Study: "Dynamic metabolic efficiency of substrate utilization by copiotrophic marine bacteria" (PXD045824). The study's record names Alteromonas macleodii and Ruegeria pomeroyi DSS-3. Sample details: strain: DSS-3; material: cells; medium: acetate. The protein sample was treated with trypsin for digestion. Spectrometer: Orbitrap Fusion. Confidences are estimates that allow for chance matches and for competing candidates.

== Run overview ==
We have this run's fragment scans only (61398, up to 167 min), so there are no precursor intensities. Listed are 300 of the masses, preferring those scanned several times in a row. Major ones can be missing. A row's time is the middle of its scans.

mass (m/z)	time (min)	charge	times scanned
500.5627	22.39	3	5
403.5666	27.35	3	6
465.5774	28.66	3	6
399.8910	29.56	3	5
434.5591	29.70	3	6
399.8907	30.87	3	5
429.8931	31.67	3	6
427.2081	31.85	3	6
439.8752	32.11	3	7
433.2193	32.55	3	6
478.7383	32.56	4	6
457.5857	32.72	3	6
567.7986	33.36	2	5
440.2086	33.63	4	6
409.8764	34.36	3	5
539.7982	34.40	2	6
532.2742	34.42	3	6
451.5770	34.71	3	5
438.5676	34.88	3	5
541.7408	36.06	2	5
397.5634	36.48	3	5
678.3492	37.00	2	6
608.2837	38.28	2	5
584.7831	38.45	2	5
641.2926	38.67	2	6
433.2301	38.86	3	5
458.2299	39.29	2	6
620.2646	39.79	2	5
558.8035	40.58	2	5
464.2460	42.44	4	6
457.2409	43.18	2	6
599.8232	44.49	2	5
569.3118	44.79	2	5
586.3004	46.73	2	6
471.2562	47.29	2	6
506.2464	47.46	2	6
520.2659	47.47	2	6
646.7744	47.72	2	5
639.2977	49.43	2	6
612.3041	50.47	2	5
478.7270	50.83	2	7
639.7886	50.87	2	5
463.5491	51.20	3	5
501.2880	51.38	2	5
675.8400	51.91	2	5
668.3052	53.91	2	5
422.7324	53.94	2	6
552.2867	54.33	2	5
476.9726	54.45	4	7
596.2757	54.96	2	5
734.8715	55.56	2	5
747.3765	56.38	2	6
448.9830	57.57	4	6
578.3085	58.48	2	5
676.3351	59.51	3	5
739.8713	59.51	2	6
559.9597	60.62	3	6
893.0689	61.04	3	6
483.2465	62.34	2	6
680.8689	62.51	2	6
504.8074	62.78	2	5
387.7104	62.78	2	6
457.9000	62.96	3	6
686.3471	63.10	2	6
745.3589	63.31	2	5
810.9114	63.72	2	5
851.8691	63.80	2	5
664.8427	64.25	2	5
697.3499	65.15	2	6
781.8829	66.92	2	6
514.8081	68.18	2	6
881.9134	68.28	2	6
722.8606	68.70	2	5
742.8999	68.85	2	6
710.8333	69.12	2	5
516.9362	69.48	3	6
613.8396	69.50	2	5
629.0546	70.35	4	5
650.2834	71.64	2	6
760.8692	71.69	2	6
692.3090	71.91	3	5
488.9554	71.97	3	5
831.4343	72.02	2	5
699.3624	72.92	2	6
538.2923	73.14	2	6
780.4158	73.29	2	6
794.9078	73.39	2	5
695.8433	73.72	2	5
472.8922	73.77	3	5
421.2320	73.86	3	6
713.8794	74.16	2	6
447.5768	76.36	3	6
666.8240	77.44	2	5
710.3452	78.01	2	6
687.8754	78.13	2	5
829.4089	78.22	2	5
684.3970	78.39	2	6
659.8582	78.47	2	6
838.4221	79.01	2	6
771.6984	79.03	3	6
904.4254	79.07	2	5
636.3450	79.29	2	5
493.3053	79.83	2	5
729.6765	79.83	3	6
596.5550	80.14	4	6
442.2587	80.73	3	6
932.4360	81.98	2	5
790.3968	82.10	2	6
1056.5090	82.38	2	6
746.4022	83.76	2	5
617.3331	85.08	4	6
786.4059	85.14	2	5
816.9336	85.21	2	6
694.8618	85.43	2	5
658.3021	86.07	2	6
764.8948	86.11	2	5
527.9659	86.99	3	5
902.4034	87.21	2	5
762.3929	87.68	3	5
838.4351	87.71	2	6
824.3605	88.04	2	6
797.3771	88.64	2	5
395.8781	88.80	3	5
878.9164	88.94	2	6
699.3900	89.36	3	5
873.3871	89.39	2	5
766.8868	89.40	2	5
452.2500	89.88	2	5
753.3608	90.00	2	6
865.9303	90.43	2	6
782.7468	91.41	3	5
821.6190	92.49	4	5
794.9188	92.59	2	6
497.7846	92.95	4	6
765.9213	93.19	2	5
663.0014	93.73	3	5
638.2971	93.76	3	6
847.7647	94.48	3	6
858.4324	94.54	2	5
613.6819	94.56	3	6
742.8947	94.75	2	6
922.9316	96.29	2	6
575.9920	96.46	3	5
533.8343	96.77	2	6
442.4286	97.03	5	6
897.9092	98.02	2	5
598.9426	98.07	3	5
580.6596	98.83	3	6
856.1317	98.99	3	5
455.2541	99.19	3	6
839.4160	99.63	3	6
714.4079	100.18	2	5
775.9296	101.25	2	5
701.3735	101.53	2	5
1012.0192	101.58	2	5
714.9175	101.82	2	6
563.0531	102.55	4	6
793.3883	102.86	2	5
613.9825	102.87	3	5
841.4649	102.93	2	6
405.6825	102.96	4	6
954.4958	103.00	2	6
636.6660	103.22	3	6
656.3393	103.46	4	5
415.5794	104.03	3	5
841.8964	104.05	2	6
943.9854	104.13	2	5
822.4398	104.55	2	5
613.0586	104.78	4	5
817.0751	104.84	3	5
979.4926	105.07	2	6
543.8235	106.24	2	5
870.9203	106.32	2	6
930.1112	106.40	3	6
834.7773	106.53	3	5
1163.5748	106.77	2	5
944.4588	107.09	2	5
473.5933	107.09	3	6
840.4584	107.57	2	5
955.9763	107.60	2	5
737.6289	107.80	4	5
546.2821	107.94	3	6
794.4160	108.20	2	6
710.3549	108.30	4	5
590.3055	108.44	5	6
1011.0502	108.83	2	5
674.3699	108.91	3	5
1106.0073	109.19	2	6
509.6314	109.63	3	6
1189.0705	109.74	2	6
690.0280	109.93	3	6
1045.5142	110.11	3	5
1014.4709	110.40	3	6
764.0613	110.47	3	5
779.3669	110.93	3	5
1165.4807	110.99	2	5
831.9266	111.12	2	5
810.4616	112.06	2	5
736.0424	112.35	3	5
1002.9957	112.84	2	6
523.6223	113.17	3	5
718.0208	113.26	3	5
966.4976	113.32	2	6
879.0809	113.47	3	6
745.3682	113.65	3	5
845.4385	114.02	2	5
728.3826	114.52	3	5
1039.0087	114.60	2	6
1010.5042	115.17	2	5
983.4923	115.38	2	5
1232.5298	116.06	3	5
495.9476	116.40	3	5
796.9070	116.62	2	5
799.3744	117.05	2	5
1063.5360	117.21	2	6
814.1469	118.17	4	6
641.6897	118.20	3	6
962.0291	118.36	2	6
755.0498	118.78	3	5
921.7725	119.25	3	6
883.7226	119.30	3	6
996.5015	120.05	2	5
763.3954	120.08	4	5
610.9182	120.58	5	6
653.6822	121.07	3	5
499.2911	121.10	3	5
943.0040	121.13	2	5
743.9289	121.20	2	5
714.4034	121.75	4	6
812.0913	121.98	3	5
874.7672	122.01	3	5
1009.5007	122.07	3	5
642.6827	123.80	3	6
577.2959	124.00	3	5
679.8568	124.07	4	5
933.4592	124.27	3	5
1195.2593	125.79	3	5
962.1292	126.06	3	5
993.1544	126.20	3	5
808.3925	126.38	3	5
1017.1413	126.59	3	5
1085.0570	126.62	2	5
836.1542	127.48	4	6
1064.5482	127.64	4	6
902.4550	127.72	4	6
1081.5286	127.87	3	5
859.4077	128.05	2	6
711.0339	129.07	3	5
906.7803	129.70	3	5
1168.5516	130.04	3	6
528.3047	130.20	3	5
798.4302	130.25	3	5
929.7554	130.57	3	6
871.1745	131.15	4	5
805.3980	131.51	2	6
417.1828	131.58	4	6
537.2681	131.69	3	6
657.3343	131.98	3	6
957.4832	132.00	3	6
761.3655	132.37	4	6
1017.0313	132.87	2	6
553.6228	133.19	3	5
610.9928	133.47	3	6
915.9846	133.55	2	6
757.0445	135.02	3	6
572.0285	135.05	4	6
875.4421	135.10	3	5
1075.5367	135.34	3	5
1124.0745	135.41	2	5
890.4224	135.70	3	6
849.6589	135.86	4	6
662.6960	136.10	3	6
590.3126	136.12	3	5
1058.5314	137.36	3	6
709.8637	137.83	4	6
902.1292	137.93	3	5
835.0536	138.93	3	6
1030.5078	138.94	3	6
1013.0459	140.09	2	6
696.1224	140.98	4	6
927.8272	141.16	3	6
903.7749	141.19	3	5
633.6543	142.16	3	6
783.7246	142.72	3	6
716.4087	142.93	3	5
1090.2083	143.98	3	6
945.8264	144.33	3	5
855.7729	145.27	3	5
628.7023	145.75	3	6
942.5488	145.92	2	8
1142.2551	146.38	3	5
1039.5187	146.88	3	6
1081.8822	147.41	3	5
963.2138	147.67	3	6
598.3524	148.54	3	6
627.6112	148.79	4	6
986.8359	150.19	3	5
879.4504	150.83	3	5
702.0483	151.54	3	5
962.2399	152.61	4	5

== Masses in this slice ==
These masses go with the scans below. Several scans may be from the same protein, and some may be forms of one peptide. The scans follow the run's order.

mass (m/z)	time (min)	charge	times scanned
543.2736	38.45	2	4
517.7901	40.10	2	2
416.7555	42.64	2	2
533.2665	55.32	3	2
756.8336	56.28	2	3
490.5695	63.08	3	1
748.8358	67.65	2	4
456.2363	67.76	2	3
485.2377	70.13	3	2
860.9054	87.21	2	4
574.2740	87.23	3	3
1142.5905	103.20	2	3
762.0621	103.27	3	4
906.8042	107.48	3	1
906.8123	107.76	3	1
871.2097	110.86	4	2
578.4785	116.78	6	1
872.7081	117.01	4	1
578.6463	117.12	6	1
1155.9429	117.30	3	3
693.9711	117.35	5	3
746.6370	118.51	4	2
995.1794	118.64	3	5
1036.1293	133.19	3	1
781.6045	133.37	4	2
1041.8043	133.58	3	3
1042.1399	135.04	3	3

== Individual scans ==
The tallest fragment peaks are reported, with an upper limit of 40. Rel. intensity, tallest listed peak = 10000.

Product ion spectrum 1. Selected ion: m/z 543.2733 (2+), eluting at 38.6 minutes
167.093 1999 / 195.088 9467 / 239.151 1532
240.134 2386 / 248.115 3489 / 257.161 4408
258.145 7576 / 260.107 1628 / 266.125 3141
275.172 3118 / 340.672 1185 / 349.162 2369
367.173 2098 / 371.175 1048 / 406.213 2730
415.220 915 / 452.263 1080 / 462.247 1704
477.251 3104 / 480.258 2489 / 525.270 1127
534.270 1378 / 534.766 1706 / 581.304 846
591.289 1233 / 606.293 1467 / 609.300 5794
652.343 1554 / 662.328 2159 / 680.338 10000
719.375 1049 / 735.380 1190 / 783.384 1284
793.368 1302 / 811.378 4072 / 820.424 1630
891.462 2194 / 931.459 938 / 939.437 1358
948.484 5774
Marked peaks:
a2: 167.093
b2: 195.088
b3-H2O: 248.115
y2-H2O: 257.161
y2-NH3: 258.145
int MQ: 260.107
b3: 266.125
y2: 275.172
b7++: 340.672
b4-H2O: 349.162
b4: 367.173
y3: 406.213
int ATIE: 415.220
a5: 452.263
b5-H2O: 462.247
y4: 477.251
b5: 480.258
parent-H2O++: 534.270
parent-NH3++: 534.766
a6: 581.304
b6-H2O: 591.289
y5: 606.293
b6: 609.300
a7: 652.343
b7-H2O: 662.328
b7: 680.338
y6: 719.375
a8: 783.384
b8-H2O: 793.368
b8: 811.378
y7: 820.424
y8: 891.462
y9-NH3: 931.459
b9: 939.437
y9: 948.484
Proposed sequence: HGATIEAMQK
Certainty: 99%

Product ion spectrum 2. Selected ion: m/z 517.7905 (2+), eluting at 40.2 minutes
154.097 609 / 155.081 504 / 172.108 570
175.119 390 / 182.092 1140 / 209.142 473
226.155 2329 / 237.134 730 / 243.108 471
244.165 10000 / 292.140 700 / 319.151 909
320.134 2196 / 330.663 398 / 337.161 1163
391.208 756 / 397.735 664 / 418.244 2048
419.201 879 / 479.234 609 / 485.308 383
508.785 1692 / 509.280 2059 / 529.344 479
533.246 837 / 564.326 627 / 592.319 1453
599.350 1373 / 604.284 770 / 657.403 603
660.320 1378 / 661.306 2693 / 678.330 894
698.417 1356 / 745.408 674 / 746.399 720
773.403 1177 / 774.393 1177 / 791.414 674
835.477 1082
Marked peaks:
a2: 172.108
b2-H2O: 182.092
y2-H2O: 226.155
int HV: 237.134
int NAG: 243.108
y2: 244.165
b3-H2O: 319.151
b3-NH3: 320.134
b7-H2O++: 330.663
b3: 337.161
y8++: 418.244
b4-NH3: 419.201
y5: 485.308
parent-H2O++: 508.785
parent-NH3++: 509.280
b5-NH3: 533.246
y6: 599.350
b6-NH3: 604.284
b7-H2O: 660.320
b7-NH3: 661.306
b7: 678.330
y7: 698.417
b8-H2O: 773.403
b8-NH3: 774.393
b8: 791.414
y8: 835.477
Proposed sequence: QAHVNAGLPK
Certainty: 99%

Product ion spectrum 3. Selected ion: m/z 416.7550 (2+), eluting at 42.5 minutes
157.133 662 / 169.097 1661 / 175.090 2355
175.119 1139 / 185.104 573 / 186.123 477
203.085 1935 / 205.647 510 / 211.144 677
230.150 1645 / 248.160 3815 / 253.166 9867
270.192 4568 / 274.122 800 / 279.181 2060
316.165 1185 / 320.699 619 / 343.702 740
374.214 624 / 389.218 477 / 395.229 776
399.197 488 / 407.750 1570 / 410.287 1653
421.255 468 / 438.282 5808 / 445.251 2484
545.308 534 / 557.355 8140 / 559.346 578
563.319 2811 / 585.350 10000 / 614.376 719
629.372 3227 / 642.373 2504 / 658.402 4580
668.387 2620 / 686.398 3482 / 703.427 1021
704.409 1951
Marked peaks:
int PA: 169.097
y2-H2O: 230.150
y2: 248.160
b2-NH3: 253.166
b2: 270.192
int PAF: 316.165
b6++: 343.702
y3: 395.229
parent-H2O++: 407.750
a4: 410.287
b4-NH3: 421.255
b4: 438.282
y5-H2O: 545.308
a5: 557.355
y5: 563.319
b5: 585.350
a6: 658.402
b6-H2O: 668.387
b6: 686.398
Proposed sequence: LRPAFTK
Certainty: 98%

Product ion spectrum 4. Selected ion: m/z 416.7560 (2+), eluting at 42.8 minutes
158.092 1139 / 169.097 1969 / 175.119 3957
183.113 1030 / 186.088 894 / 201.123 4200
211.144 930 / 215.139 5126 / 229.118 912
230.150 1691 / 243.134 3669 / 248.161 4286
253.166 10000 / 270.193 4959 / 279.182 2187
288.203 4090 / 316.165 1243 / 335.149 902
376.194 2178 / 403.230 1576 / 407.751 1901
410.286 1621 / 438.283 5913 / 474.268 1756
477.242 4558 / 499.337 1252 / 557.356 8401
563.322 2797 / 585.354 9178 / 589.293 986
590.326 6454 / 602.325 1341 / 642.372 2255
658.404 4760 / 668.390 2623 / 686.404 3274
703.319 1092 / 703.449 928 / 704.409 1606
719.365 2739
Same precursor as scan 3 and at about the same time. The peaks in common include scan 3's b2, b4, b5, b6, y2 and y5.
Marked peaks:
y2-H2O: 230.150
y2: 248.161
b2-NH3: 253.166
b2: 270.193
int PAF: 316.165
parent-H2O++: 407.751
a4: 410.286
b4: 438.283
a5: 557.356
y5: 563.322
b5: 585.354
a6: 658.404
b6-H2O: 668.390
b6: 686.404
Proposed sequence: LRPAFTK
Certainty: 95%

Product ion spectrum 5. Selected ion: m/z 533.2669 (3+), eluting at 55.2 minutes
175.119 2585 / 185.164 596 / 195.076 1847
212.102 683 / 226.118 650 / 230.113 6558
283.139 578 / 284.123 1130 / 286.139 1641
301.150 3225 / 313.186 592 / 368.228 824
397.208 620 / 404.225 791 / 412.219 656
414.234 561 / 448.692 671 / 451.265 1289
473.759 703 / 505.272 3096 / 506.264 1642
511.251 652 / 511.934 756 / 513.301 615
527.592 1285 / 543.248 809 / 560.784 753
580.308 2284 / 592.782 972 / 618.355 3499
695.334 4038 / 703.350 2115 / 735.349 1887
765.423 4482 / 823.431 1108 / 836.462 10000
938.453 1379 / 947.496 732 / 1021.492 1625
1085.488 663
Marked peaks:
y1: 175.119
b3-H2O: 283.139
b3-NH3: 284.123
int GDI: 286.139
b3: 301.150
b4-NH3: 397.208
y6++: 412.219
b4: 414.234
y3: 451.265
y8-CH4SO++: 511.251
parent-CH4SO+++: 511.934
b5: 513.301
parent-NH3+++: 527.592
y8++: 543.248
y9-CH4SO++: 560.784
y4: 580.308
y9++: 592.782
y5: 695.334
y12-CH4SO++: 703.350
y12++: 735.349
y6: 823.431
y7: 938.453
y8-CH4SO: 1021.492
y8: 1085.488
Proposed sequence: KGDIVM[Oxidation]DKDEYIR
Certainty: 99%
Probable co-eluting peptide: TQAFITTQR, 2+, precursor 533.29. Ions: b2 230.113, y3 404.225, y4 505.272, y5 618.355, y6 765.423, y7 836.462

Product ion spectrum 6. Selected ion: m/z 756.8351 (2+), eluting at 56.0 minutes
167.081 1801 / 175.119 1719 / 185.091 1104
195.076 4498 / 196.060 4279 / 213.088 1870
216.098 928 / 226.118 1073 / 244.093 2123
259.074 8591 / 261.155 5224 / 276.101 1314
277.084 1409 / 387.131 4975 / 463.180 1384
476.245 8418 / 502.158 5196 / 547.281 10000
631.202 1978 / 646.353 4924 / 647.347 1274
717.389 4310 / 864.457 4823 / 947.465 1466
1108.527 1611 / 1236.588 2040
Marked peaks:
b2-CH4SO: 213.088
int SQ: 216.098
int QD: 244.093
b2-H2O: 259.074
y2: 261.155
int M[Oxidation]Q: 276.101
b2: 277.084
b3-H2O: 387.131
int DEFA: 463.180
y4: 476.245
b4-H2O: 502.158
y5: 547.281
b5-H2O: 631.202
y6: 646.353
y7: 717.389
y8: 864.457
y10: 1108.527
y11: 1236.588
Proposed sequence: EM[Oxidation]QDEFAVASQNK
Certainty: 99%

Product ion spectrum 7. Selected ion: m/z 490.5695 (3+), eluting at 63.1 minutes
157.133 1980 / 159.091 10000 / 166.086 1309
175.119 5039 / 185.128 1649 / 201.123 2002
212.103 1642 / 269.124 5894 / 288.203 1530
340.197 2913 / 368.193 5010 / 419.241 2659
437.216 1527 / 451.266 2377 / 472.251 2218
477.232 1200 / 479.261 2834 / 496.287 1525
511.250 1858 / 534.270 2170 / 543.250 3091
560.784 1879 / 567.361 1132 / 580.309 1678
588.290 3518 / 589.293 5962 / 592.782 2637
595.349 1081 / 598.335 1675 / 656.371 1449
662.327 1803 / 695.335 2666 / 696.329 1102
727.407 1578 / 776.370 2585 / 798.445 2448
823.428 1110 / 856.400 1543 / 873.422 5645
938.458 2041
Against scan 5, the neutral mass is about 128.09 Da lighter. Shared peaks include that scan's y1, y3, y4, y5, y6, y7, y8++ and y9++.
Marked peaks:
y1: 175.119
y2: 288.203
y3: 451.266
y8-CH4SO++: 511.250
y8++: 543.250
y9-CH4SO++: 560.784
y4: 580.309
y9++: 592.782
y5: 695.335
y6: 823.428
y7: 938.458
Proposed sequence: GDIVM[Oxidation]DKDEYIR
Certainty: 99%

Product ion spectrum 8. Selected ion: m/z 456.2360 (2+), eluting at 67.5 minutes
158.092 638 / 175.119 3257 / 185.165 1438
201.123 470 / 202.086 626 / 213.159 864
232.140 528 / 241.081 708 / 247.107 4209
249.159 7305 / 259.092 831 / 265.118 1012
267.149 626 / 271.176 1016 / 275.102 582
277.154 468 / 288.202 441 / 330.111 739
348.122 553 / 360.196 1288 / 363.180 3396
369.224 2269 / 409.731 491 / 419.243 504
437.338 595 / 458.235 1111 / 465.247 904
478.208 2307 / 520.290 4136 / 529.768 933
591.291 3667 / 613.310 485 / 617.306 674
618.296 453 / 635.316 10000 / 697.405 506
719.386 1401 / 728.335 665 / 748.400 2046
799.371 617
Marked peaks:
y1-NH3: 158.092
y1: 175.119
a2: 249.159
y2-NH3: 271.176
b2: 277.154
y2: 288.202
int DTM-H2O: 330.111
int DTM: 348.122
y3: 419.243
y4: 520.290
y5-H2O: 617.306
y5-NH3: 618.296
y5: 635.316
y6: 748.400
Proposed sequence: YIDTMIR
Certainty: 99%
Probable co-eluting peptide: EYEEVKLDGMR, 3+, precursor 456.89. Ions: y3 363.180, y4 478.208, y5 591.291, y6 719.386

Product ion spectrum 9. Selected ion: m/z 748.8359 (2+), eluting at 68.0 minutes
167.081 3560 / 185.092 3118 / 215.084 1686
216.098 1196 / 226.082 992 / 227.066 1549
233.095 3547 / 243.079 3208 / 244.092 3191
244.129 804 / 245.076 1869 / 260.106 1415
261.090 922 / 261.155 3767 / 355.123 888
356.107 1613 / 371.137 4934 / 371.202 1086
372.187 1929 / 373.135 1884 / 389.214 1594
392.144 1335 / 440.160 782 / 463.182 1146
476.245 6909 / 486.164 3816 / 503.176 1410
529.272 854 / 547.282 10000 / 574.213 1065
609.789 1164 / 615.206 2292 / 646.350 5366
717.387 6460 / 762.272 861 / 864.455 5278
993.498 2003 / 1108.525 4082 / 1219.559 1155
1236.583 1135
Compared with scan 6, this peptide measures about 16.00 Da lighter. Recurring here: that scan's y2, y4, y5, y6, y7, y8, y10 and y11. Moved by the same mass: scan 6's b2 to 261.090.
Marked peaks:
int SQ: 216.098
int DE-H2O: 227.066
a2: 233.095
b2-H2O: 243.079
int QD: 244.092
y2-NH3: 244.129
int DE: 245.076
int MQ: 260.106
b2: 261.090
y2: 261.155
int QDE-H2O: 355.123
b3-H2O: 371.137
y3-H2O: 371.202
y3-NH3: 372.187
int QDE: 373.135
y3: 389.214
int DEF: 392.144
int DEFA: 463.182
y4: 476.245
b4-H2O: 486.164
y5-H2O: 529.272
y5: 547.282
y11-H2O++: 609.789
b5-H2O: 615.206
y6: 646.350
y7: 717.387
b6-H2O: 762.272
y8: 864.455
y9: 993.498
y10: 1108.525
y11-NH3: 1219.559
y11: 1236.583
Proposed sequence: EMQDEFAVASQNK
Certainty: 99%

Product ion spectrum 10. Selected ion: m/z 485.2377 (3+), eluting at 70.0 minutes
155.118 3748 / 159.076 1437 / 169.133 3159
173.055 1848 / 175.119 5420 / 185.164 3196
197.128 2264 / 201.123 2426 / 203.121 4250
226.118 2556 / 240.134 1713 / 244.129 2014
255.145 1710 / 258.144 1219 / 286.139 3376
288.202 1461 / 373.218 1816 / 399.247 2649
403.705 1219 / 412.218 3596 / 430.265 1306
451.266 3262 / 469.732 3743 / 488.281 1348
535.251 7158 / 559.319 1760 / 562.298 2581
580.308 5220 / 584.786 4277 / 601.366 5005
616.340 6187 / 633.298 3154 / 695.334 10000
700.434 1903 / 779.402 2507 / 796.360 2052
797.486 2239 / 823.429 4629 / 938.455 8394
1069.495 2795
Against scan 7, the neutral mass is about 16.00 Da lighter. Shared peaks include that scan's y1, y2, y3, y4, y5, y6 and y7. Shifted by that mass, divided by the ion's charge: scan 7's y8++ to 535.251, y9++ to 584.786.
Marked peaks:
b2: 173.055
y1: 175.119
int DK: 244.129
a3: 258.144
b3: 286.139
y2: 288.202
y6-NH3++: 403.705
y6++: 412.218
y3: 451.266
y7++: 469.732
y8++: 535.251
y4-H2O: 562.298
y4: 580.308
y9++: 584.786
y5: 695.334
y6: 823.429
y7: 938.455
y8: 1069.495
Proposed sequence: GDIVMDKDEYIR
Certainty: 99%

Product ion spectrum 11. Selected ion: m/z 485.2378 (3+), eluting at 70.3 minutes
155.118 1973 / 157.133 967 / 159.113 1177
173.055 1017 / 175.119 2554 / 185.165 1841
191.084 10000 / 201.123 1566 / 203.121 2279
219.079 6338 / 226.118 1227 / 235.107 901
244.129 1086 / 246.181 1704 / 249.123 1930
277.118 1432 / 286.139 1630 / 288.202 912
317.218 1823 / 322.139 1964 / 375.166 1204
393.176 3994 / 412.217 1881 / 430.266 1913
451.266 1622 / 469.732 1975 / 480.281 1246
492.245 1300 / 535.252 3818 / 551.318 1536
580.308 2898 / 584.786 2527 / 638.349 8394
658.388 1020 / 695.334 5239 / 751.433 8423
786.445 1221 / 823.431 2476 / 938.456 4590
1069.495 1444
The same precursor as scan 10 and at about the same time. Recurring here: that scan's y5, y6, y6++, y7, y7++, y8, y8++ and y9++.
Marked peaks:
b2: 173.055
y1: 175.119
b3: 286.139
y2: 288.202
int MDK: 375.166
y6++: 412.217
y3: 451.266
y7++: 469.732
y8++: 535.252
y4: 580.308
y9++: 584.786
y5: 695.334
y6: 823.431
y7: 938.456
y8: 1069.495
Proposed sequence: GDIVMDKDEYIR
Certainty: 99%
Probable co-eluting peptide: SMISAYAVK, 2+, precursor 485.26. Ions: b2 219.079, y2 246.181, y3 317.218, y4 480.281, y5 551.318, y6 638.349, y7 751.433

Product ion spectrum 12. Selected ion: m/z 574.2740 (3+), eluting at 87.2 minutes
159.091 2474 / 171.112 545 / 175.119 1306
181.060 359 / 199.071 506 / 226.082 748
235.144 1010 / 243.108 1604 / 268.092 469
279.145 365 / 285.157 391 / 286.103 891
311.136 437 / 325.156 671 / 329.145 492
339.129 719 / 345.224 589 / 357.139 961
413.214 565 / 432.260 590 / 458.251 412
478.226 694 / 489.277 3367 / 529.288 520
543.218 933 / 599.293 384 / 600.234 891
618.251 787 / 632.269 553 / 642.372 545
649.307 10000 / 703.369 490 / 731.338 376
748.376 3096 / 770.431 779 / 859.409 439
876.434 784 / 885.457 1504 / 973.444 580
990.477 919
Marked peaks:
W immonium: 159.091
int GI: 171.112
y1: 175.119
b2-H2O: 199.071
int NQ: 243.108
int GIN: 285.157
b3-H2O: 286.103
y6++: 325.156
y3: 345.224
b4-H2O: 357.139
int GINQ: 413.214
y4: 432.260
y5: 489.277
b5-H2O: 543.218
b6-H2O: 600.234
b6: 618.251
y6: 649.307
b7: 731.338
y7: 748.376
y8-NH3: 859.409
y8: 876.434
b9: 973.444
y9: 990.477
Proposed sequence: ESSAWGINQVC[Carbamidomethyl]GSGLR
Certainty: 99%

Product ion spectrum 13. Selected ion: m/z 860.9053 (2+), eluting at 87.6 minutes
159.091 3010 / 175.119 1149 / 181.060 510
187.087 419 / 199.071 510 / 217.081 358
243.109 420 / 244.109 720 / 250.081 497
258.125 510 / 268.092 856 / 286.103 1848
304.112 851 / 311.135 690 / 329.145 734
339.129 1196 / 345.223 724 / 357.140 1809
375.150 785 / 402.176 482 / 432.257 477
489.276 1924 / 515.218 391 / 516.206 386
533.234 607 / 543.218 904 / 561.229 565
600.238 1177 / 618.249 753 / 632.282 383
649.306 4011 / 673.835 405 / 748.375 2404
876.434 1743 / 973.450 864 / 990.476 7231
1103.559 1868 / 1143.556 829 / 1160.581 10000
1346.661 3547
The same neutral mass as scan 12, in a different charge state and at about the same time. Recurring here: scan 12's y1, y3, y4, y5, y6, y7, y8 and y9.
Marked peaks:
W immonium: 159.091
y1: 175.119
b2-H2O: 199.071
b2: 217.081
int NQ: 243.109
int WG: 244.109
int AW: 258.125
b3-H2O: 286.103
b3: 304.112
y3: 345.223
b4-H2O: 357.140
b4: 375.150
int SAWG: 402.176
y4: 432.257
y5: 489.276
a5: 533.234
b5-H2O: 543.218
b5: 561.229
b6-H2O: 600.238
b6: 618.249
y6-NH3: 632.282
y6: 649.306
y12++: 673.835
y7: 748.375
y8: 876.434
y9: 990.476
y10: 1103.559
y11-NH3: 1143.556
y11: 1160.581
y12: 1346.661
Proposed sequence: ESSAWGINQVC[Carbamidomethyl]GSGLR
Certainty: 99%

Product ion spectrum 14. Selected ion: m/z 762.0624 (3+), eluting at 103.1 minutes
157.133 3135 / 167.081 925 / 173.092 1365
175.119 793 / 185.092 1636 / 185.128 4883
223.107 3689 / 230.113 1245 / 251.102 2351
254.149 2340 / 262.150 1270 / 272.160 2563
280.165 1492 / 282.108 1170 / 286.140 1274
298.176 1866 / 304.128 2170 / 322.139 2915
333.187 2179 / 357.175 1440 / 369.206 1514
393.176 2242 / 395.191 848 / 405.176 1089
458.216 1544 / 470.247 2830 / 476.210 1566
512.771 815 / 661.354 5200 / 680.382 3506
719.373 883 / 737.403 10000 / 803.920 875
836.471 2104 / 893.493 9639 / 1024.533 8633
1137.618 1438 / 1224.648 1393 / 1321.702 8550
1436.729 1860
Marked peaks:
a2: 157.133
int PS-H2O: 167.081
int AT: 173.092
y1: 175.119
int PS: 185.092
b2: 185.128
int SY-CO: 223.107
int TAG: 230.113
int SY: 251.102
b3-H2O: 254.149
y2: 262.150
b3: 272.160
int PSI-H2O: 280.165
int GLD: 286.140
int PSI: 298.176
int ASY-H2O: 304.128
int ASY: 322.139
y3: 333.187
int AGLD: 357.175
y7++: 369.206
int ASYA: 393.176
y4: 470.247
y10++: 512.771
y13++: 661.354
y6: 680.382
y7: 737.403
y16++: 803.920
y8: 836.471
y9: 893.493
y10: 1024.533
y11: 1137.618
y12: 1224.648
y13: 1321.702
y14: 1436.729
Proposed sequence: IASYATAGLDPSIMGVGPIHASR
Certainty: 99%

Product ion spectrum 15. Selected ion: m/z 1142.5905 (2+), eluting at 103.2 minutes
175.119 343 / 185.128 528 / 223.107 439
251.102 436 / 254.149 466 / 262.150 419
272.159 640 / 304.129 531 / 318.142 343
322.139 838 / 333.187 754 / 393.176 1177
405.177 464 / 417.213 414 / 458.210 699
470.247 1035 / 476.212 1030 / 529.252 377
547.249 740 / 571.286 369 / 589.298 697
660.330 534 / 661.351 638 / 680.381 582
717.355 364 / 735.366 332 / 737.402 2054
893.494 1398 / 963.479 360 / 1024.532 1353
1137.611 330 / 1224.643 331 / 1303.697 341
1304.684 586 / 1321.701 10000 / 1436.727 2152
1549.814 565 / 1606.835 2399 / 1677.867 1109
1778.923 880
Same neutral mass as scan 14, at another charge and at about the same time. Recurring here: scan 14's y7, y9, y10, y11, y12, y13, y13++ and y14.
Marked peaks:
y1: 175.119
b2: 185.128
int SY-CO: 223.107
int SY: 251.102
b3-H2O: 254.149
y2: 262.150
b3: 272.159
int ASY-H2O: 304.129
int ASY: 322.139
y3: 333.187
int ASYA: 393.176
b4-H2O: 417.213
y4: 470.247
b6-H2O: 589.298
b7-H2O: 660.330
y13++: 661.351
y6: 680.381
b8-H2O: 717.355
b8: 735.366
y7: 737.402
y9: 893.494
b10: 963.479
y10: 1024.532
y11: 1137.611
y12: 1224.643
y13-H2O: 1303.697
y13-NH3: 1304.684
y13: 1321.701
y14: 1436.727
y15: 1549.814
y16: 1606.835
y17: 1677.867
y18: 1778.923
Proposed sequence: IASYATAGLDPSIMGVGPIHASR
Certainty: 99%

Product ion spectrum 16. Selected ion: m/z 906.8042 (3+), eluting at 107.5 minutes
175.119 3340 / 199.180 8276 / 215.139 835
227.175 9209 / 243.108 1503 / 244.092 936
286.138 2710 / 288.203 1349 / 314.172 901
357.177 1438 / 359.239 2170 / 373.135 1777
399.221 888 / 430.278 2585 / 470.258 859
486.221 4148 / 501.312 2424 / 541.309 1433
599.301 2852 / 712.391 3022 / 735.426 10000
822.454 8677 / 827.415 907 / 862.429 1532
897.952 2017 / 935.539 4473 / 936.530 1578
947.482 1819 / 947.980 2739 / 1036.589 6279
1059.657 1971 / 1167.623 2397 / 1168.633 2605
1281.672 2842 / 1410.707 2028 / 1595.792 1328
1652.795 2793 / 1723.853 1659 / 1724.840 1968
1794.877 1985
Marked peaks:
y1: 175.119
a2: 199.180
int TL: 215.139
b2: 227.175
int GGQ: 243.108
int EN: 244.092
int LGD: 286.138
y2: 288.203
int AEI: 314.172
int LGDA: 357.177
y3: 359.239
int GDAE: 373.135
int LLGD: 399.221
y4: 430.278
y5: 501.312
b7: 712.391
y7: 735.426
y8: 822.454
y17++: 862.429
y18++: 897.952
y9: 935.539
y19++: 947.482
y19++ M+1: 947.980
y10: 1036.589
y11: 1167.623
y11 M+1: 1168.633
y12: 1281.672
y13: 1410.707
y15: 1595.792
y17: 1723.853
y18: 1794.877
Proposed sequence: ILLGDAEIVAAGGQENMTLSPHAAALR
Certainty: 90%

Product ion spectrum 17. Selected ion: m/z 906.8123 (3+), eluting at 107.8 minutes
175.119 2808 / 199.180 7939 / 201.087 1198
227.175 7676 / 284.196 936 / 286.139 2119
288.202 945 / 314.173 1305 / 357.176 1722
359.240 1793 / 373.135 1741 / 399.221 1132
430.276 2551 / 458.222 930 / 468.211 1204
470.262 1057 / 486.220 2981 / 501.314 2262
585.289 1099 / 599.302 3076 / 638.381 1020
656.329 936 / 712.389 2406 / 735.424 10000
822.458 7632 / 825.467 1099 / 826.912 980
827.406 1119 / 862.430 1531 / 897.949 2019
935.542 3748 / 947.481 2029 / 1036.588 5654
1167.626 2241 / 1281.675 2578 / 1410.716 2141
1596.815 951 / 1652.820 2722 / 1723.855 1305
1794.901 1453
Same precursor as scan 16 and at about the same time. Shared peaks include that scan's y11, y12, y13, y17, y17++, y18, y18++ and y19++.
Marked peaks:
y1: 175.119
a2: 199.180
int AE: 201.087
b2: 227.175
int LLG: 284.196
int LGD: 286.139
y2: 288.202
int AEI: 314.173
int LGDA: 357.176
y3: 359.240
int GDAE: 373.135
int LLGD: 399.221
y4: 430.276
y5: 501.314
b7: 712.389
y7: 735.424
y8: 822.458
b8: 825.467
y16++: 826.912
y16++ M+1: 827.406
y17++: 862.430
y18++: 897.949
y9: 935.542
y19++: 947.481
y10: 1036.588
y11: 1167.626
y12: 1281.675
y13: 1410.716
y16: 1652.820
y17: 1723.855
y18: 1794.901
Proposed sequence: ILLGDAEIVAAGGQENMTLSPHAAALR
Certainty: 99%

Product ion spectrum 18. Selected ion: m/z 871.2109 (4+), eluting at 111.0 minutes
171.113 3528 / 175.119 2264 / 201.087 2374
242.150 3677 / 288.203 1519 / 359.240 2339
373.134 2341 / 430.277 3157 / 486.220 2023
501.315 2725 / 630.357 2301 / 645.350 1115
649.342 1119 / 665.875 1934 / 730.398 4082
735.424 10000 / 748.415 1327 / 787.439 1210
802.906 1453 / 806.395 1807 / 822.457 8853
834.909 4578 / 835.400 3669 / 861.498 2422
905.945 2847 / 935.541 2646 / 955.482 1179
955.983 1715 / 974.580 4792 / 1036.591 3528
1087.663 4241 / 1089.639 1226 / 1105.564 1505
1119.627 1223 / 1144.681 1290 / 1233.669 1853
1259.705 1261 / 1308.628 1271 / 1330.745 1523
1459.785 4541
Against scan 17, the neutral mass is about 763.40 Da heavier. Shared peaks include that scan's y2, y3, y4, y5, y7, y8, y9 and y10.
Marked peaks:
b2: 171.113
y1: 175.119
int AE: 201.087
b3: 242.150
y2: 288.203
y3: 359.240
int GDAE: 373.134
y4: 430.277
y5: 501.315
b13++: 630.357
y12++: 649.342
b14++: 665.875
b15++: 730.398
y7: 735.424
b8: 748.415
y16-CH4SO++: 802.906
y15++: 806.395
y8: 822.457
y16++: 834.909
b9: 861.498
y18++: 905.945
y9: 935.541
y19++: 955.482
y19++ M+1: 955.983
b10: 974.580
y10: 1036.591
b11: 1087.663
y11-CH4SO: 1119.627
b12: 1144.681
y12-CH4SO: 1233.669
b13: 1259.705
b14: 1330.745
b15: 1459.785
Proposed sequence: AVALGAQHILLGDAEIVAAGGQENM[Oxidation]TLSPHAAALR
Certainty: 99%

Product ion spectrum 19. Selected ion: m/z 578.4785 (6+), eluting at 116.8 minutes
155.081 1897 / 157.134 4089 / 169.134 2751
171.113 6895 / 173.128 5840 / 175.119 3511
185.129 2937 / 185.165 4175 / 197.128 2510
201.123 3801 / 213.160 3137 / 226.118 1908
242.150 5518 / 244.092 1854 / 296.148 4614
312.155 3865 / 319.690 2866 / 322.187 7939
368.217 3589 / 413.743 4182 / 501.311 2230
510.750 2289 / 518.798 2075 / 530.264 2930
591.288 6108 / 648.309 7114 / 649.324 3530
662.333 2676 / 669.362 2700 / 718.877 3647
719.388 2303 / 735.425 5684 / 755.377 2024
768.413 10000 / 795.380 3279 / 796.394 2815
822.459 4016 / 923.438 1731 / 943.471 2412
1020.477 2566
Compared with scan 18, this peptide measures about 15.99 Da lighter. Shared peaks include scan 18's b2, b3, y1, y5, y7 and y8.
Marked peaks:
b2: 171.113
y1: 175.119
b3: 242.150
int GDA: 244.092
y6++: 319.690
y7++: 368.217
y5: 501.311
y10++: 518.798
y7: 735.425
y8: 822.459
Proposed sequence: AVALGAQHILLGDAEIVAAGGQENMTLSPHAAALR
Certainty: 60%

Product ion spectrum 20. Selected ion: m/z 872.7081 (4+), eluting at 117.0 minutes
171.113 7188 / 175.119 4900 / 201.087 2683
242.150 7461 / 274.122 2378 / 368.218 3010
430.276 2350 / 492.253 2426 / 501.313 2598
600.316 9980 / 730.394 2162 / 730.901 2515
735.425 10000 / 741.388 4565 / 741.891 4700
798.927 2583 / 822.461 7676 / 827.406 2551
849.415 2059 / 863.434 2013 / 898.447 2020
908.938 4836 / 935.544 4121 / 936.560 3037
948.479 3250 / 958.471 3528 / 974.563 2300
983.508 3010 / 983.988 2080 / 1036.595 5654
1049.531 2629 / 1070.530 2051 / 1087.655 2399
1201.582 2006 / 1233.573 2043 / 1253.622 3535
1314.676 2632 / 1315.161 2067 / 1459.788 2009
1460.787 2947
Marked peaks: no ion series assigned
Proposed sequence: no reliable match

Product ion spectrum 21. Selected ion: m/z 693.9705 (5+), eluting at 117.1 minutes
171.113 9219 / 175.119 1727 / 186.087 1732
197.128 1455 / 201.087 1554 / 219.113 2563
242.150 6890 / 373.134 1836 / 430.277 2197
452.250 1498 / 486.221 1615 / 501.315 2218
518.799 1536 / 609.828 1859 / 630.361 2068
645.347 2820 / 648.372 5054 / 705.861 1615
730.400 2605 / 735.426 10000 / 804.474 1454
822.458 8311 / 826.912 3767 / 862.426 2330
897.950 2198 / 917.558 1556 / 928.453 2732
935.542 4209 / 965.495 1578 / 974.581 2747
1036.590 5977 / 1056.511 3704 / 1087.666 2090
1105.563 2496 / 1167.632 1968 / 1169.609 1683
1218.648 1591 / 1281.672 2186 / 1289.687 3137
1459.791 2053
Compared with scan 18, this peptide measures about 16.00 Da lighter. Recurring here: scan 18's b15++, y1, y4, y5, y7, y8, y9 and y10. Moved by the same mass, divided by the ion's charge: scan 18's y16++ to 826.912, y18++ to 897.950.
Marked peaks:
b2: 171.113
y1: 175.119
int GQ: 186.087
int AE: 201.087
b3: 242.150
int GDAE: 373.134
y4: 430.277
y5: 501.315
y10++: 518.799
b13++: 630.361
y13++: 705.861
b15++: 730.400
y7: 735.426
y8: 822.458
y16++: 826.912
y17++: 862.426
y18++: 897.950
y9: 935.542
b10: 974.581
y10: 1036.590
b11: 1087.666
y11: 1167.632
y12: 1281.672
b15: 1459.791
Proposed sequence: AVALGAQHILLGDAEIVAAGGQENMTLSPHAAALR
Certainty: 99%

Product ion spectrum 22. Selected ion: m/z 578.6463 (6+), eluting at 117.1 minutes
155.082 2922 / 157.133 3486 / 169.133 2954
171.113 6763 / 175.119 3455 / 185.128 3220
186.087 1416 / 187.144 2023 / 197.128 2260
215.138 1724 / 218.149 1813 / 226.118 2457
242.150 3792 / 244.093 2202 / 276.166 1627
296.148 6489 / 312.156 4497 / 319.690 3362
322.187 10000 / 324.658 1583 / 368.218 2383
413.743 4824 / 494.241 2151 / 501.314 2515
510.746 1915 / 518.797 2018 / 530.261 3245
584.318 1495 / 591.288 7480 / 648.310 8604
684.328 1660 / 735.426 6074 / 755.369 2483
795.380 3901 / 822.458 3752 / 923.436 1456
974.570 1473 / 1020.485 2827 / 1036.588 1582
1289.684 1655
Marked peaks:
b2: 171.113
y1: 175.119
int AGG: 186.087
b3: 242.150
int GDA: 244.093
y6++: 319.690
y7++: 368.218
y5: 501.314
y10++: 518.797
y11++: 584.318
y7: 735.426
y8: 822.458
b10: 974.570
y10: 1036.588
Proposed sequence: AVALGAQHILLGDAEIVAAGGQENMTLSPHAAALR via the M+1 peak
Certainty: 85%

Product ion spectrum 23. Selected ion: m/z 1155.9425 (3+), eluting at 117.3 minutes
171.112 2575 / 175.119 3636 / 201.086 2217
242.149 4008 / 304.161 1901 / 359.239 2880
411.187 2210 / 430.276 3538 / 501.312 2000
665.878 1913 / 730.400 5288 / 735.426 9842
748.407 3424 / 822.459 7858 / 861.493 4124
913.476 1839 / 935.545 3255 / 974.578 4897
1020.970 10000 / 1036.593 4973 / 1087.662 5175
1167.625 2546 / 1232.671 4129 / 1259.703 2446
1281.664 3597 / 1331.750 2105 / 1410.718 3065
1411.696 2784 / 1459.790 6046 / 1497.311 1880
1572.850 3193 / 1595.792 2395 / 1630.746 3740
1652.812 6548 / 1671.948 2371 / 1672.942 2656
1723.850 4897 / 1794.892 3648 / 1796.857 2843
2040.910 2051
Same neutral mass as scan 21, at another charge and at about the same time. The peaks in common include scan 21's y4, y5, y7, y8, y9, y10, y11 and y12.
Marked peaks:
b2: 171.112
y1: 175.119
int AE: 201.086
b3: 242.149
y3: 359.239
y4: 430.276
y5: 501.312
b14++: 665.878
b15++: 730.400
y7: 735.426
b8: 748.407
y8: 822.459
b9: 861.493
y9: 935.545
b10: 974.578
y10: 1036.593
b11: 1087.662
y11: 1167.625
b13: 1259.703
y12: 1281.664
y13: 1410.718
b15: 1459.790
y15: 1595.792
y16: 1652.812
b17: 1671.948
b17 M+1: 1672.942
y17: 1723.850
y18: 1794.892
Proposed sequence: AVALGAQHILLGDAEIVAAGGQENMTLSPHAAALR
Certainty: 99%

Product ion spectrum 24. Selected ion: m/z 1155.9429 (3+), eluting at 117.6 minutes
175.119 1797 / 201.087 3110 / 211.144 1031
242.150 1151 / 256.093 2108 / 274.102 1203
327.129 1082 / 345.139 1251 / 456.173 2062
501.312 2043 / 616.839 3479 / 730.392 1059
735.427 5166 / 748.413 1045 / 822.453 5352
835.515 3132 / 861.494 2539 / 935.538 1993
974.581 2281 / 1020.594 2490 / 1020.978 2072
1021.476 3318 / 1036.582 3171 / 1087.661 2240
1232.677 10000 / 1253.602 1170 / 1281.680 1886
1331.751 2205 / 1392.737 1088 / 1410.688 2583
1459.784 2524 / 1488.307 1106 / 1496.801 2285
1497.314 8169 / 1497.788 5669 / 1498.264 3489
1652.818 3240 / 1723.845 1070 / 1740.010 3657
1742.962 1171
Same precursor as scan 23 and at about the same time. The peaks in common include that scan's y7, y8, y9, y10, y12, y13, y16 and y17.
Marked peaks:
y1: 175.119
b3: 242.150
y5: 501.312
b15++: 730.392
y7: 735.427
b8: 748.413
y8: 822.453
b9: 861.494
y9: 935.538
b10: 974.581
y10: 1036.582
b11: 1087.661
y12: 1281.680
y13: 1410.688
b15: 1459.784
y16: 1652.818
y17: 1723.845
b18: 1742.962
Proposed sequence: AVALGAQHILLGDAEIVAAGGQENMTLSPHAAALR
Certainty: 90%

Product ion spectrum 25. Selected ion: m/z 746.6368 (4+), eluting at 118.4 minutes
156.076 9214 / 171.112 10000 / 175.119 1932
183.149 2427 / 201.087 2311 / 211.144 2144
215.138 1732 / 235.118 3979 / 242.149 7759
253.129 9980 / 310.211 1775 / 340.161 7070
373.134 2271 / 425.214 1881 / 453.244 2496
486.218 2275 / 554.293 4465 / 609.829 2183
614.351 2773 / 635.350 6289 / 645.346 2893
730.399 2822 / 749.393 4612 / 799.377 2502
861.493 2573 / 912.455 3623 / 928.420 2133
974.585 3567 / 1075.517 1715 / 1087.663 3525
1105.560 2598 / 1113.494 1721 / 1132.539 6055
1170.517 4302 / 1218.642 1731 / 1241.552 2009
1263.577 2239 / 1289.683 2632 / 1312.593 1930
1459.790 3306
Against scan 23, this peptide measures about 482.29 Da lighter. Recurring here: that scan's b2, b3, b9, b10, b11, b15 and b15++. Moved by the same mass: scan 23's y10 to 554.293 (y5 here), y12 to 799.377 (y7 here), y13 to 928.420 (y8 here), y15 to 1113.494 (y10 here), y16 to 1170.517 (y11 here).
Marked peaks:
y1: 156.076
b2: 171.112
int AE: 201.087
int TL: 215.138
y2-H2O: 235.118
b3: 242.149
y2: 253.129
y3: 340.161
int GDAE: 373.134
y4: 453.244
y5: 554.293
b15++: 730.399
y7: 799.377
b9: 861.493
y8: 928.420
b10: 974.585
b11: 1087.663
y10: 1113.494
y11: 1170.517
y12: 1241.552
y13: 1312.593
b15: 1459.790
Proposed sequence: AVALGAQHILLGDAEIVAAGGQENMTLSPH
Certainty: 99%

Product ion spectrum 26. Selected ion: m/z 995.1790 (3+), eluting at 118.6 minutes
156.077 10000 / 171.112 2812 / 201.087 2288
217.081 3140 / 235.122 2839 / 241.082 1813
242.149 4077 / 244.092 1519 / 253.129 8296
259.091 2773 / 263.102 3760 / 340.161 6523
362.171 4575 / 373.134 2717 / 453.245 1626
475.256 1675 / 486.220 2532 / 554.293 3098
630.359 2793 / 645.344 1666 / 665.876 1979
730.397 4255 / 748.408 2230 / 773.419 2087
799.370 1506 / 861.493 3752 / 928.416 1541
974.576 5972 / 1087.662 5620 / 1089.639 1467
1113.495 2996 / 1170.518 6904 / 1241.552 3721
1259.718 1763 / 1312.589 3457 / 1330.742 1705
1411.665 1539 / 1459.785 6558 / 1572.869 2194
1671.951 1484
Same neutral mass as scan 25, at another charge and at about the same time. Shared peaks include scan 25's y4, y5, y7, y8, y10, y11, y12 and y13.
Marked peaks:
y1: 156.077
b2: 171.112
int AE: 201.087
b3: 242.149
int EN: 244.092
y2: 253.129
y3: 340.161
int GDAE: 373.134
y4: 453.245
y5: 554.293
b13++: 630.359
b14++: 665.876
b15++: 730.397
b8: 748.408
y7: 799.370
b9: 861.493
y8: 928.416
b10: 974.576
b11: 1087.662
y10: 1113.495
y11: 1170.518
y12: 1241.552
b13: 1259.718
y13: 1312.589
b14: 1330.742
y14: 1411.665
b15: 1459.785
b16: 1572.869
b17: 1671.951
Proposed sequence: AVALGAQHILLGDAEIVAAGGQENMTLSPH
Certainty: 99%

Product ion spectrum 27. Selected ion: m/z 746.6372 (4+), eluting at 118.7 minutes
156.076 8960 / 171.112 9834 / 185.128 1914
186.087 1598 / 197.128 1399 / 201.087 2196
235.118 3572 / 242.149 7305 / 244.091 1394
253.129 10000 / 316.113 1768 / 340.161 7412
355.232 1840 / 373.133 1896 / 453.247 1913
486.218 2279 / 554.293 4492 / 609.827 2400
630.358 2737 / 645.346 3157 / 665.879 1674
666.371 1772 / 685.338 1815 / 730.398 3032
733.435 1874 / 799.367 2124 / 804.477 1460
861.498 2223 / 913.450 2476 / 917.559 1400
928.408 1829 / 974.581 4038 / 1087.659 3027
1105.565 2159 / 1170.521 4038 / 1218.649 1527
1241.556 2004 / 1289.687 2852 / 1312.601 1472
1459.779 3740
The same precursor as scan 25 and at about the same time. Shared peaks include that scan's y3, y4, y5, y7, y8, y11, y12 and y13.
Marked peaks:
y1: 156.076
b2: 171.112
int AL: 185.128
int GQ: 186.087
int AE: 201.087
y2-H2O: 235.118
b3: 242.149
int EN: 244.091
y2: 253.129
int DAE: 316.113
y3: 340.161
b4: 355.232
int GDAE: 373.133
y4: 453.247
y5: 554.293
b13++: 630.358
b14++: 665.879
y6: 685.338
b15++: 730.398
y7: 799.367
b9: 861.498
y8: 928.408
b10: 974.581
b11: 1087.659
y11: 1170.521
y12: 1241.556
y13: 1312.601
b15: 1459.779
Proposed sequence: AVALGAQHILLGDAEIVAAGGQENMTLSPH
Certainty: 99%

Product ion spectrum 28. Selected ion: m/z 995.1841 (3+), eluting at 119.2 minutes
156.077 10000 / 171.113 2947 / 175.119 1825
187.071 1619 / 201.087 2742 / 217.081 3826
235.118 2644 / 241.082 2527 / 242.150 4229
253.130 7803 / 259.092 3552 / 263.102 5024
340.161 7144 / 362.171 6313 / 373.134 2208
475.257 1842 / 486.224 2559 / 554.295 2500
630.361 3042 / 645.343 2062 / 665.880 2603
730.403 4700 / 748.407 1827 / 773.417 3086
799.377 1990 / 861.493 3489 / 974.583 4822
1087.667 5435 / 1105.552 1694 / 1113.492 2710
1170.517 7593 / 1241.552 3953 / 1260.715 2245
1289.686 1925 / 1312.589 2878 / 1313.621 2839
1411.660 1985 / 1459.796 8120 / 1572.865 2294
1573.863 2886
Same neutral mass as scan 27, in a different charge state. The peaks in common include that scan's y1, y2, y3, y5, y7, y11, y12 and y13.
Marked peaks:
y1: 156.077
b2: 171.113
int DA: 187.071
int AE: 201.087
y2-H2O: 235.118
b3: 242.150
y2: 253.130
y3: 340.161
int GDAE: 373.134
y5: 554.295
b13++: 630.361
b14++: 665.880
b15++: 730.403
b8: 748.407
y7: 799.377
b9: 861.493
b10: 974.583
b11: 1087.667
y10: 1113.492
y11: 1170.517
y12: 1241.552
y13: 1312.589
y14: 1411.660
b15: 1459.796
b16: 1572.865
b16 M+1: 1573.863
Proposed sequence: AVALGAQHILLGDAEIVAAGGQENMTLSPH
Certainty: 99%

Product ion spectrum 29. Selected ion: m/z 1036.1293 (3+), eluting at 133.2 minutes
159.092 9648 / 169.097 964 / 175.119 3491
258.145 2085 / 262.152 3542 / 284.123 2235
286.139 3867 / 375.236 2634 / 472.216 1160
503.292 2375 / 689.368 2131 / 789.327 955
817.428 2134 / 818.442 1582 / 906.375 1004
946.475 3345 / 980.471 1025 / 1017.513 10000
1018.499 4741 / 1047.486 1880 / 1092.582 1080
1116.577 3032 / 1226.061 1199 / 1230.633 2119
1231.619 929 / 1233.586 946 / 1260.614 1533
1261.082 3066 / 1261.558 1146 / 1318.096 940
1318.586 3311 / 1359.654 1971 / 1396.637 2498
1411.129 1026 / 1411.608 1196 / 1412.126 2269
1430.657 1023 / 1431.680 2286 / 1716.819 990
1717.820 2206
Marked peaks:
W immonium: 159.092
y1: 175.119
a3: 258.145
y2: 262.152
b3: 286.139
y3: 375.236
b4: 472.216
y4: 503.292
y5: 689.368
y6: 817.428
y7: 946.475
y8: 1017.513
y9: 1116.577
y10: 1230.633
y23++: 1318.096
y11: 1359.654
y24++: 1411.129
y15: 1716.819
Proposed sequence: DGLWDAFN[Ammonia-loss]GYHMGQTAENVAEQWQISR
Certainty: 60%

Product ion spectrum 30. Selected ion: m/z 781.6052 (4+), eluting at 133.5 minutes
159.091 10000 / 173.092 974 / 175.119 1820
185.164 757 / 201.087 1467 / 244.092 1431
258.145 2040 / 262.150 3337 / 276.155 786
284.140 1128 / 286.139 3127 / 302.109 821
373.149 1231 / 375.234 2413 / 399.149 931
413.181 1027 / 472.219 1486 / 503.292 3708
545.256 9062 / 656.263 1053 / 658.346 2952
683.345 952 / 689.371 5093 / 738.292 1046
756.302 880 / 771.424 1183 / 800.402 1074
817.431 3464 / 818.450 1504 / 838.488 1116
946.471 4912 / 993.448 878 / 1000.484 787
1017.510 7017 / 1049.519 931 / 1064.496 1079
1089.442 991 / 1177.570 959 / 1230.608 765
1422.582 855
Marked peaks:
W immonium: 159.091
int TA: 173.092
y1: 175.119
int AE: 201.087
int EN: 244.092
a3: 258.145
y2: 262.150
b3: 286.139
int WDA: 373.149
y3: 375.234
b4: 472.219
y4: 503.292
y5: 689.371
y6-NH3: 800.402
y6: 817.431
y7: 946.471
y8-NH3: 1000.484
y8: 1017.510
y10: 1230.608
Proposed sequence: DGLWDAFNGYHMGQTAENVAEQWQISR
Certainty: 90%
Probable co-eluting peptide: QFDFMSPWEGADYILPGDEK, 3+, precursor 782.35. Ions: y2 276.155, y5 545.256, b6 756.302, y7 771.424, y9 1049.519, y11 1177.570

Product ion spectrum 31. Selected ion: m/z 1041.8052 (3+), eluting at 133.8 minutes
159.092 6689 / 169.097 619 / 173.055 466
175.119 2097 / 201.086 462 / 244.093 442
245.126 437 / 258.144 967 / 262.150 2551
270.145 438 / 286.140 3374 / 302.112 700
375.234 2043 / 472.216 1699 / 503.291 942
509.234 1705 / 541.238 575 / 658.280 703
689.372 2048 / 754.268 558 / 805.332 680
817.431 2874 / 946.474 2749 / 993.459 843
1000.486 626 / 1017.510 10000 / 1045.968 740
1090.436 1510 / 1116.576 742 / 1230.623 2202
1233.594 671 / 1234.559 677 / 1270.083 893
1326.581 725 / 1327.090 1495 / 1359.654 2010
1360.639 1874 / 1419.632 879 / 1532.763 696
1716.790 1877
Same neutral mass as scan 30, in a different charge state and at about the same time. Recurring here: scan 30's y2, y3, y4, y5, y6, y7, y8 and y10.
Marked peaks:
W immonium: 159.092
b2: 173.055
y1: 175.119
int AE: 201.086
int EN: 244.093
y2-NH3: 245.126
a3: 258.144
y2: 262.150
b3: 286.140
int WD: 302.112
y3: 375.234
b4: 472.216
y4: 503.291
b6: 658.280
y5: 689.372
y6: 817.431
y7: 946.474
y8-NH3: 1000.486
y8: 1017.510
y9: 1116.576
y10: 1230.623
y23++: 1326.581
y23++ M+1: 1327.090
y11: 1359.654
y24++: 1419.632
Proposed sequence: DGLWDAFNGYHMGQTAENVAEQWQISR
Certainty: 99%

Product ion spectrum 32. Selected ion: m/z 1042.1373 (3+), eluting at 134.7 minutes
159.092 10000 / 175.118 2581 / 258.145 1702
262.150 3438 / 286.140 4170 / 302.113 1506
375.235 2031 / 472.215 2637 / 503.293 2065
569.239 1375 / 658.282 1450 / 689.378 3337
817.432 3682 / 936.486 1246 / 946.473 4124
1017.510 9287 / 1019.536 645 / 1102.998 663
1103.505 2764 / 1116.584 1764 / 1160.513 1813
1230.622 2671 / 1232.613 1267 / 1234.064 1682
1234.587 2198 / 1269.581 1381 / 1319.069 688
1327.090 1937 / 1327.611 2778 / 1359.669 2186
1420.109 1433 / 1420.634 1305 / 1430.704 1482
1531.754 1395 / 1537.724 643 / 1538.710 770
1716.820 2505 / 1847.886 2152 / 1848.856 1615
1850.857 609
Compared with scan 31, this peptide measures about 1.00 Da heavier. Shared peaks include that scan's y4, y5, y6, y7, y8, y9, y10 and y11. Shifted by that mass, divided by the ion's charge: scan 31's y23++ to 1327.090, y24++ to 1420.109.
Marked peaks:
W immonium: 159.092
y1: 175.118
a3: 258.145
y2: 262.150
b3: 286.140
int WD: 302.113
y3: 375.235
b4: 472.215
y4: 503.293
b5-H2O: 569.239
b6: 658.282
y5: 689.378
y6: 817.432
y7: 946.473
y8: 1017.510
y19++: 1102.998
y9: 1116.584
y20++: 1160.513
y10: 1230.622
y21++: 1234.064
y22++: 1269.581
y23++: 1327.090
y11: 1359.669
y24++: 1420.109
y12: 1430.704
y13: 1531.754
y15: 1716.820
y16: 1847.886
Proposed sequence: DGLWDAFN[Deamidated]GYHMGQTAENVAEQWQISR
Certainty: 85%

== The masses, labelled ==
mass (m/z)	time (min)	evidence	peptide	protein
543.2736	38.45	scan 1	HGATIEAMQK	phbA
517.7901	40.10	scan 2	QAHVNAGLPK	phbA
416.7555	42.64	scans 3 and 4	LRPAFTK	phbA
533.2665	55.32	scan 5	KGDIVM[Oxidation]DKDEYIR	phbA
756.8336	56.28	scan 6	EM[Oxidation]QDEFAVASQNK	phbA
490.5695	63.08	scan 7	GDIVM[Oxidation]DKDEYIR	phbA
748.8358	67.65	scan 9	EMQDEFAVASQNK	phbA
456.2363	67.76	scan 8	YIDTMIR	phbA
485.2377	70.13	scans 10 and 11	GDIVMDKDEYIR	phbA
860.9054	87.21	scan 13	ESSAWGINQVC[Carbamidomethyl]GSGLR	phbA
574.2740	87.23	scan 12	ESSAWGINQVC[Carbamidomethyl]GSGLR	phbA
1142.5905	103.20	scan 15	IASYATAGLDPSIMGVGPIHASR	phbA
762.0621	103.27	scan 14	IASYATAGLDPSIMGVGPIHASR	phbA
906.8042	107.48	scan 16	ILLGDAEIVAAGGQENMTLSPHAAALR	phbA
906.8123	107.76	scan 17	ILLGDAEIVAAGGQENMTLSPHAAALR	phbA
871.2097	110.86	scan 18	AVALGAQHILLGDAEIVAAGGQENM[Oxidation]TLSPHAAALR	phbA
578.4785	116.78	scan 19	AVALGAQHILLGDAEIVAAGGQENMTLSPHAAALR (uncertain)	phbA, if the peptide is right
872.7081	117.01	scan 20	no label	-
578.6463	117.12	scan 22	AVALGAQHILLGDAEIVAAGGQENMTLSPHAAALR via the M+1 peak	phbA
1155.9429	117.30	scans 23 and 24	AVALGAQHILLGDAEIVAAGGQENMTLSPHAAALR	phbA
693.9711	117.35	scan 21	AVALGAQHILLGDAEIVAAGGQENMTLSPHAAALR	phbA
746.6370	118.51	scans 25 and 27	AVALGAQHILLGDAEIVAAGGQENMTLSPH	phbA
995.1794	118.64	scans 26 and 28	AVALGAQHILLGDAEIVAAGGQENMTLSPH	phbA
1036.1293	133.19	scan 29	DGLWDAFN[Ammonia-loss]GYHMGQTAENVAEQWQISR (uncertain)	phbA, if the peptide is right
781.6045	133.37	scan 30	DGLWDAFNGYHMGQTAENVAEQWQISR	phbA
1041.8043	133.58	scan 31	DGLWDAFNGYHMGQTAENVAEQWQISR	phbA
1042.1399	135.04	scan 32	DGLWDAFN[Deamidated]GYHMGQTAENVAEQWQISR	phbA

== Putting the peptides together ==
- Scans 1, 2, 3, 4, 5, 6, 7, 8, 9, 10, 11, 12, 13, 14, 15, 16, 17, 18, 21, 22, 23, 24, 25, 26, 27, 28, 30, 31 and 32: 13 peptides of Acetyl-CoA acetyltransferase (phbA, Q5LXA8). These scans cover residues 68-128, 138-184, 207-236 and 274-296 of its 391 residues. Scans 19 and 29 may belong here too.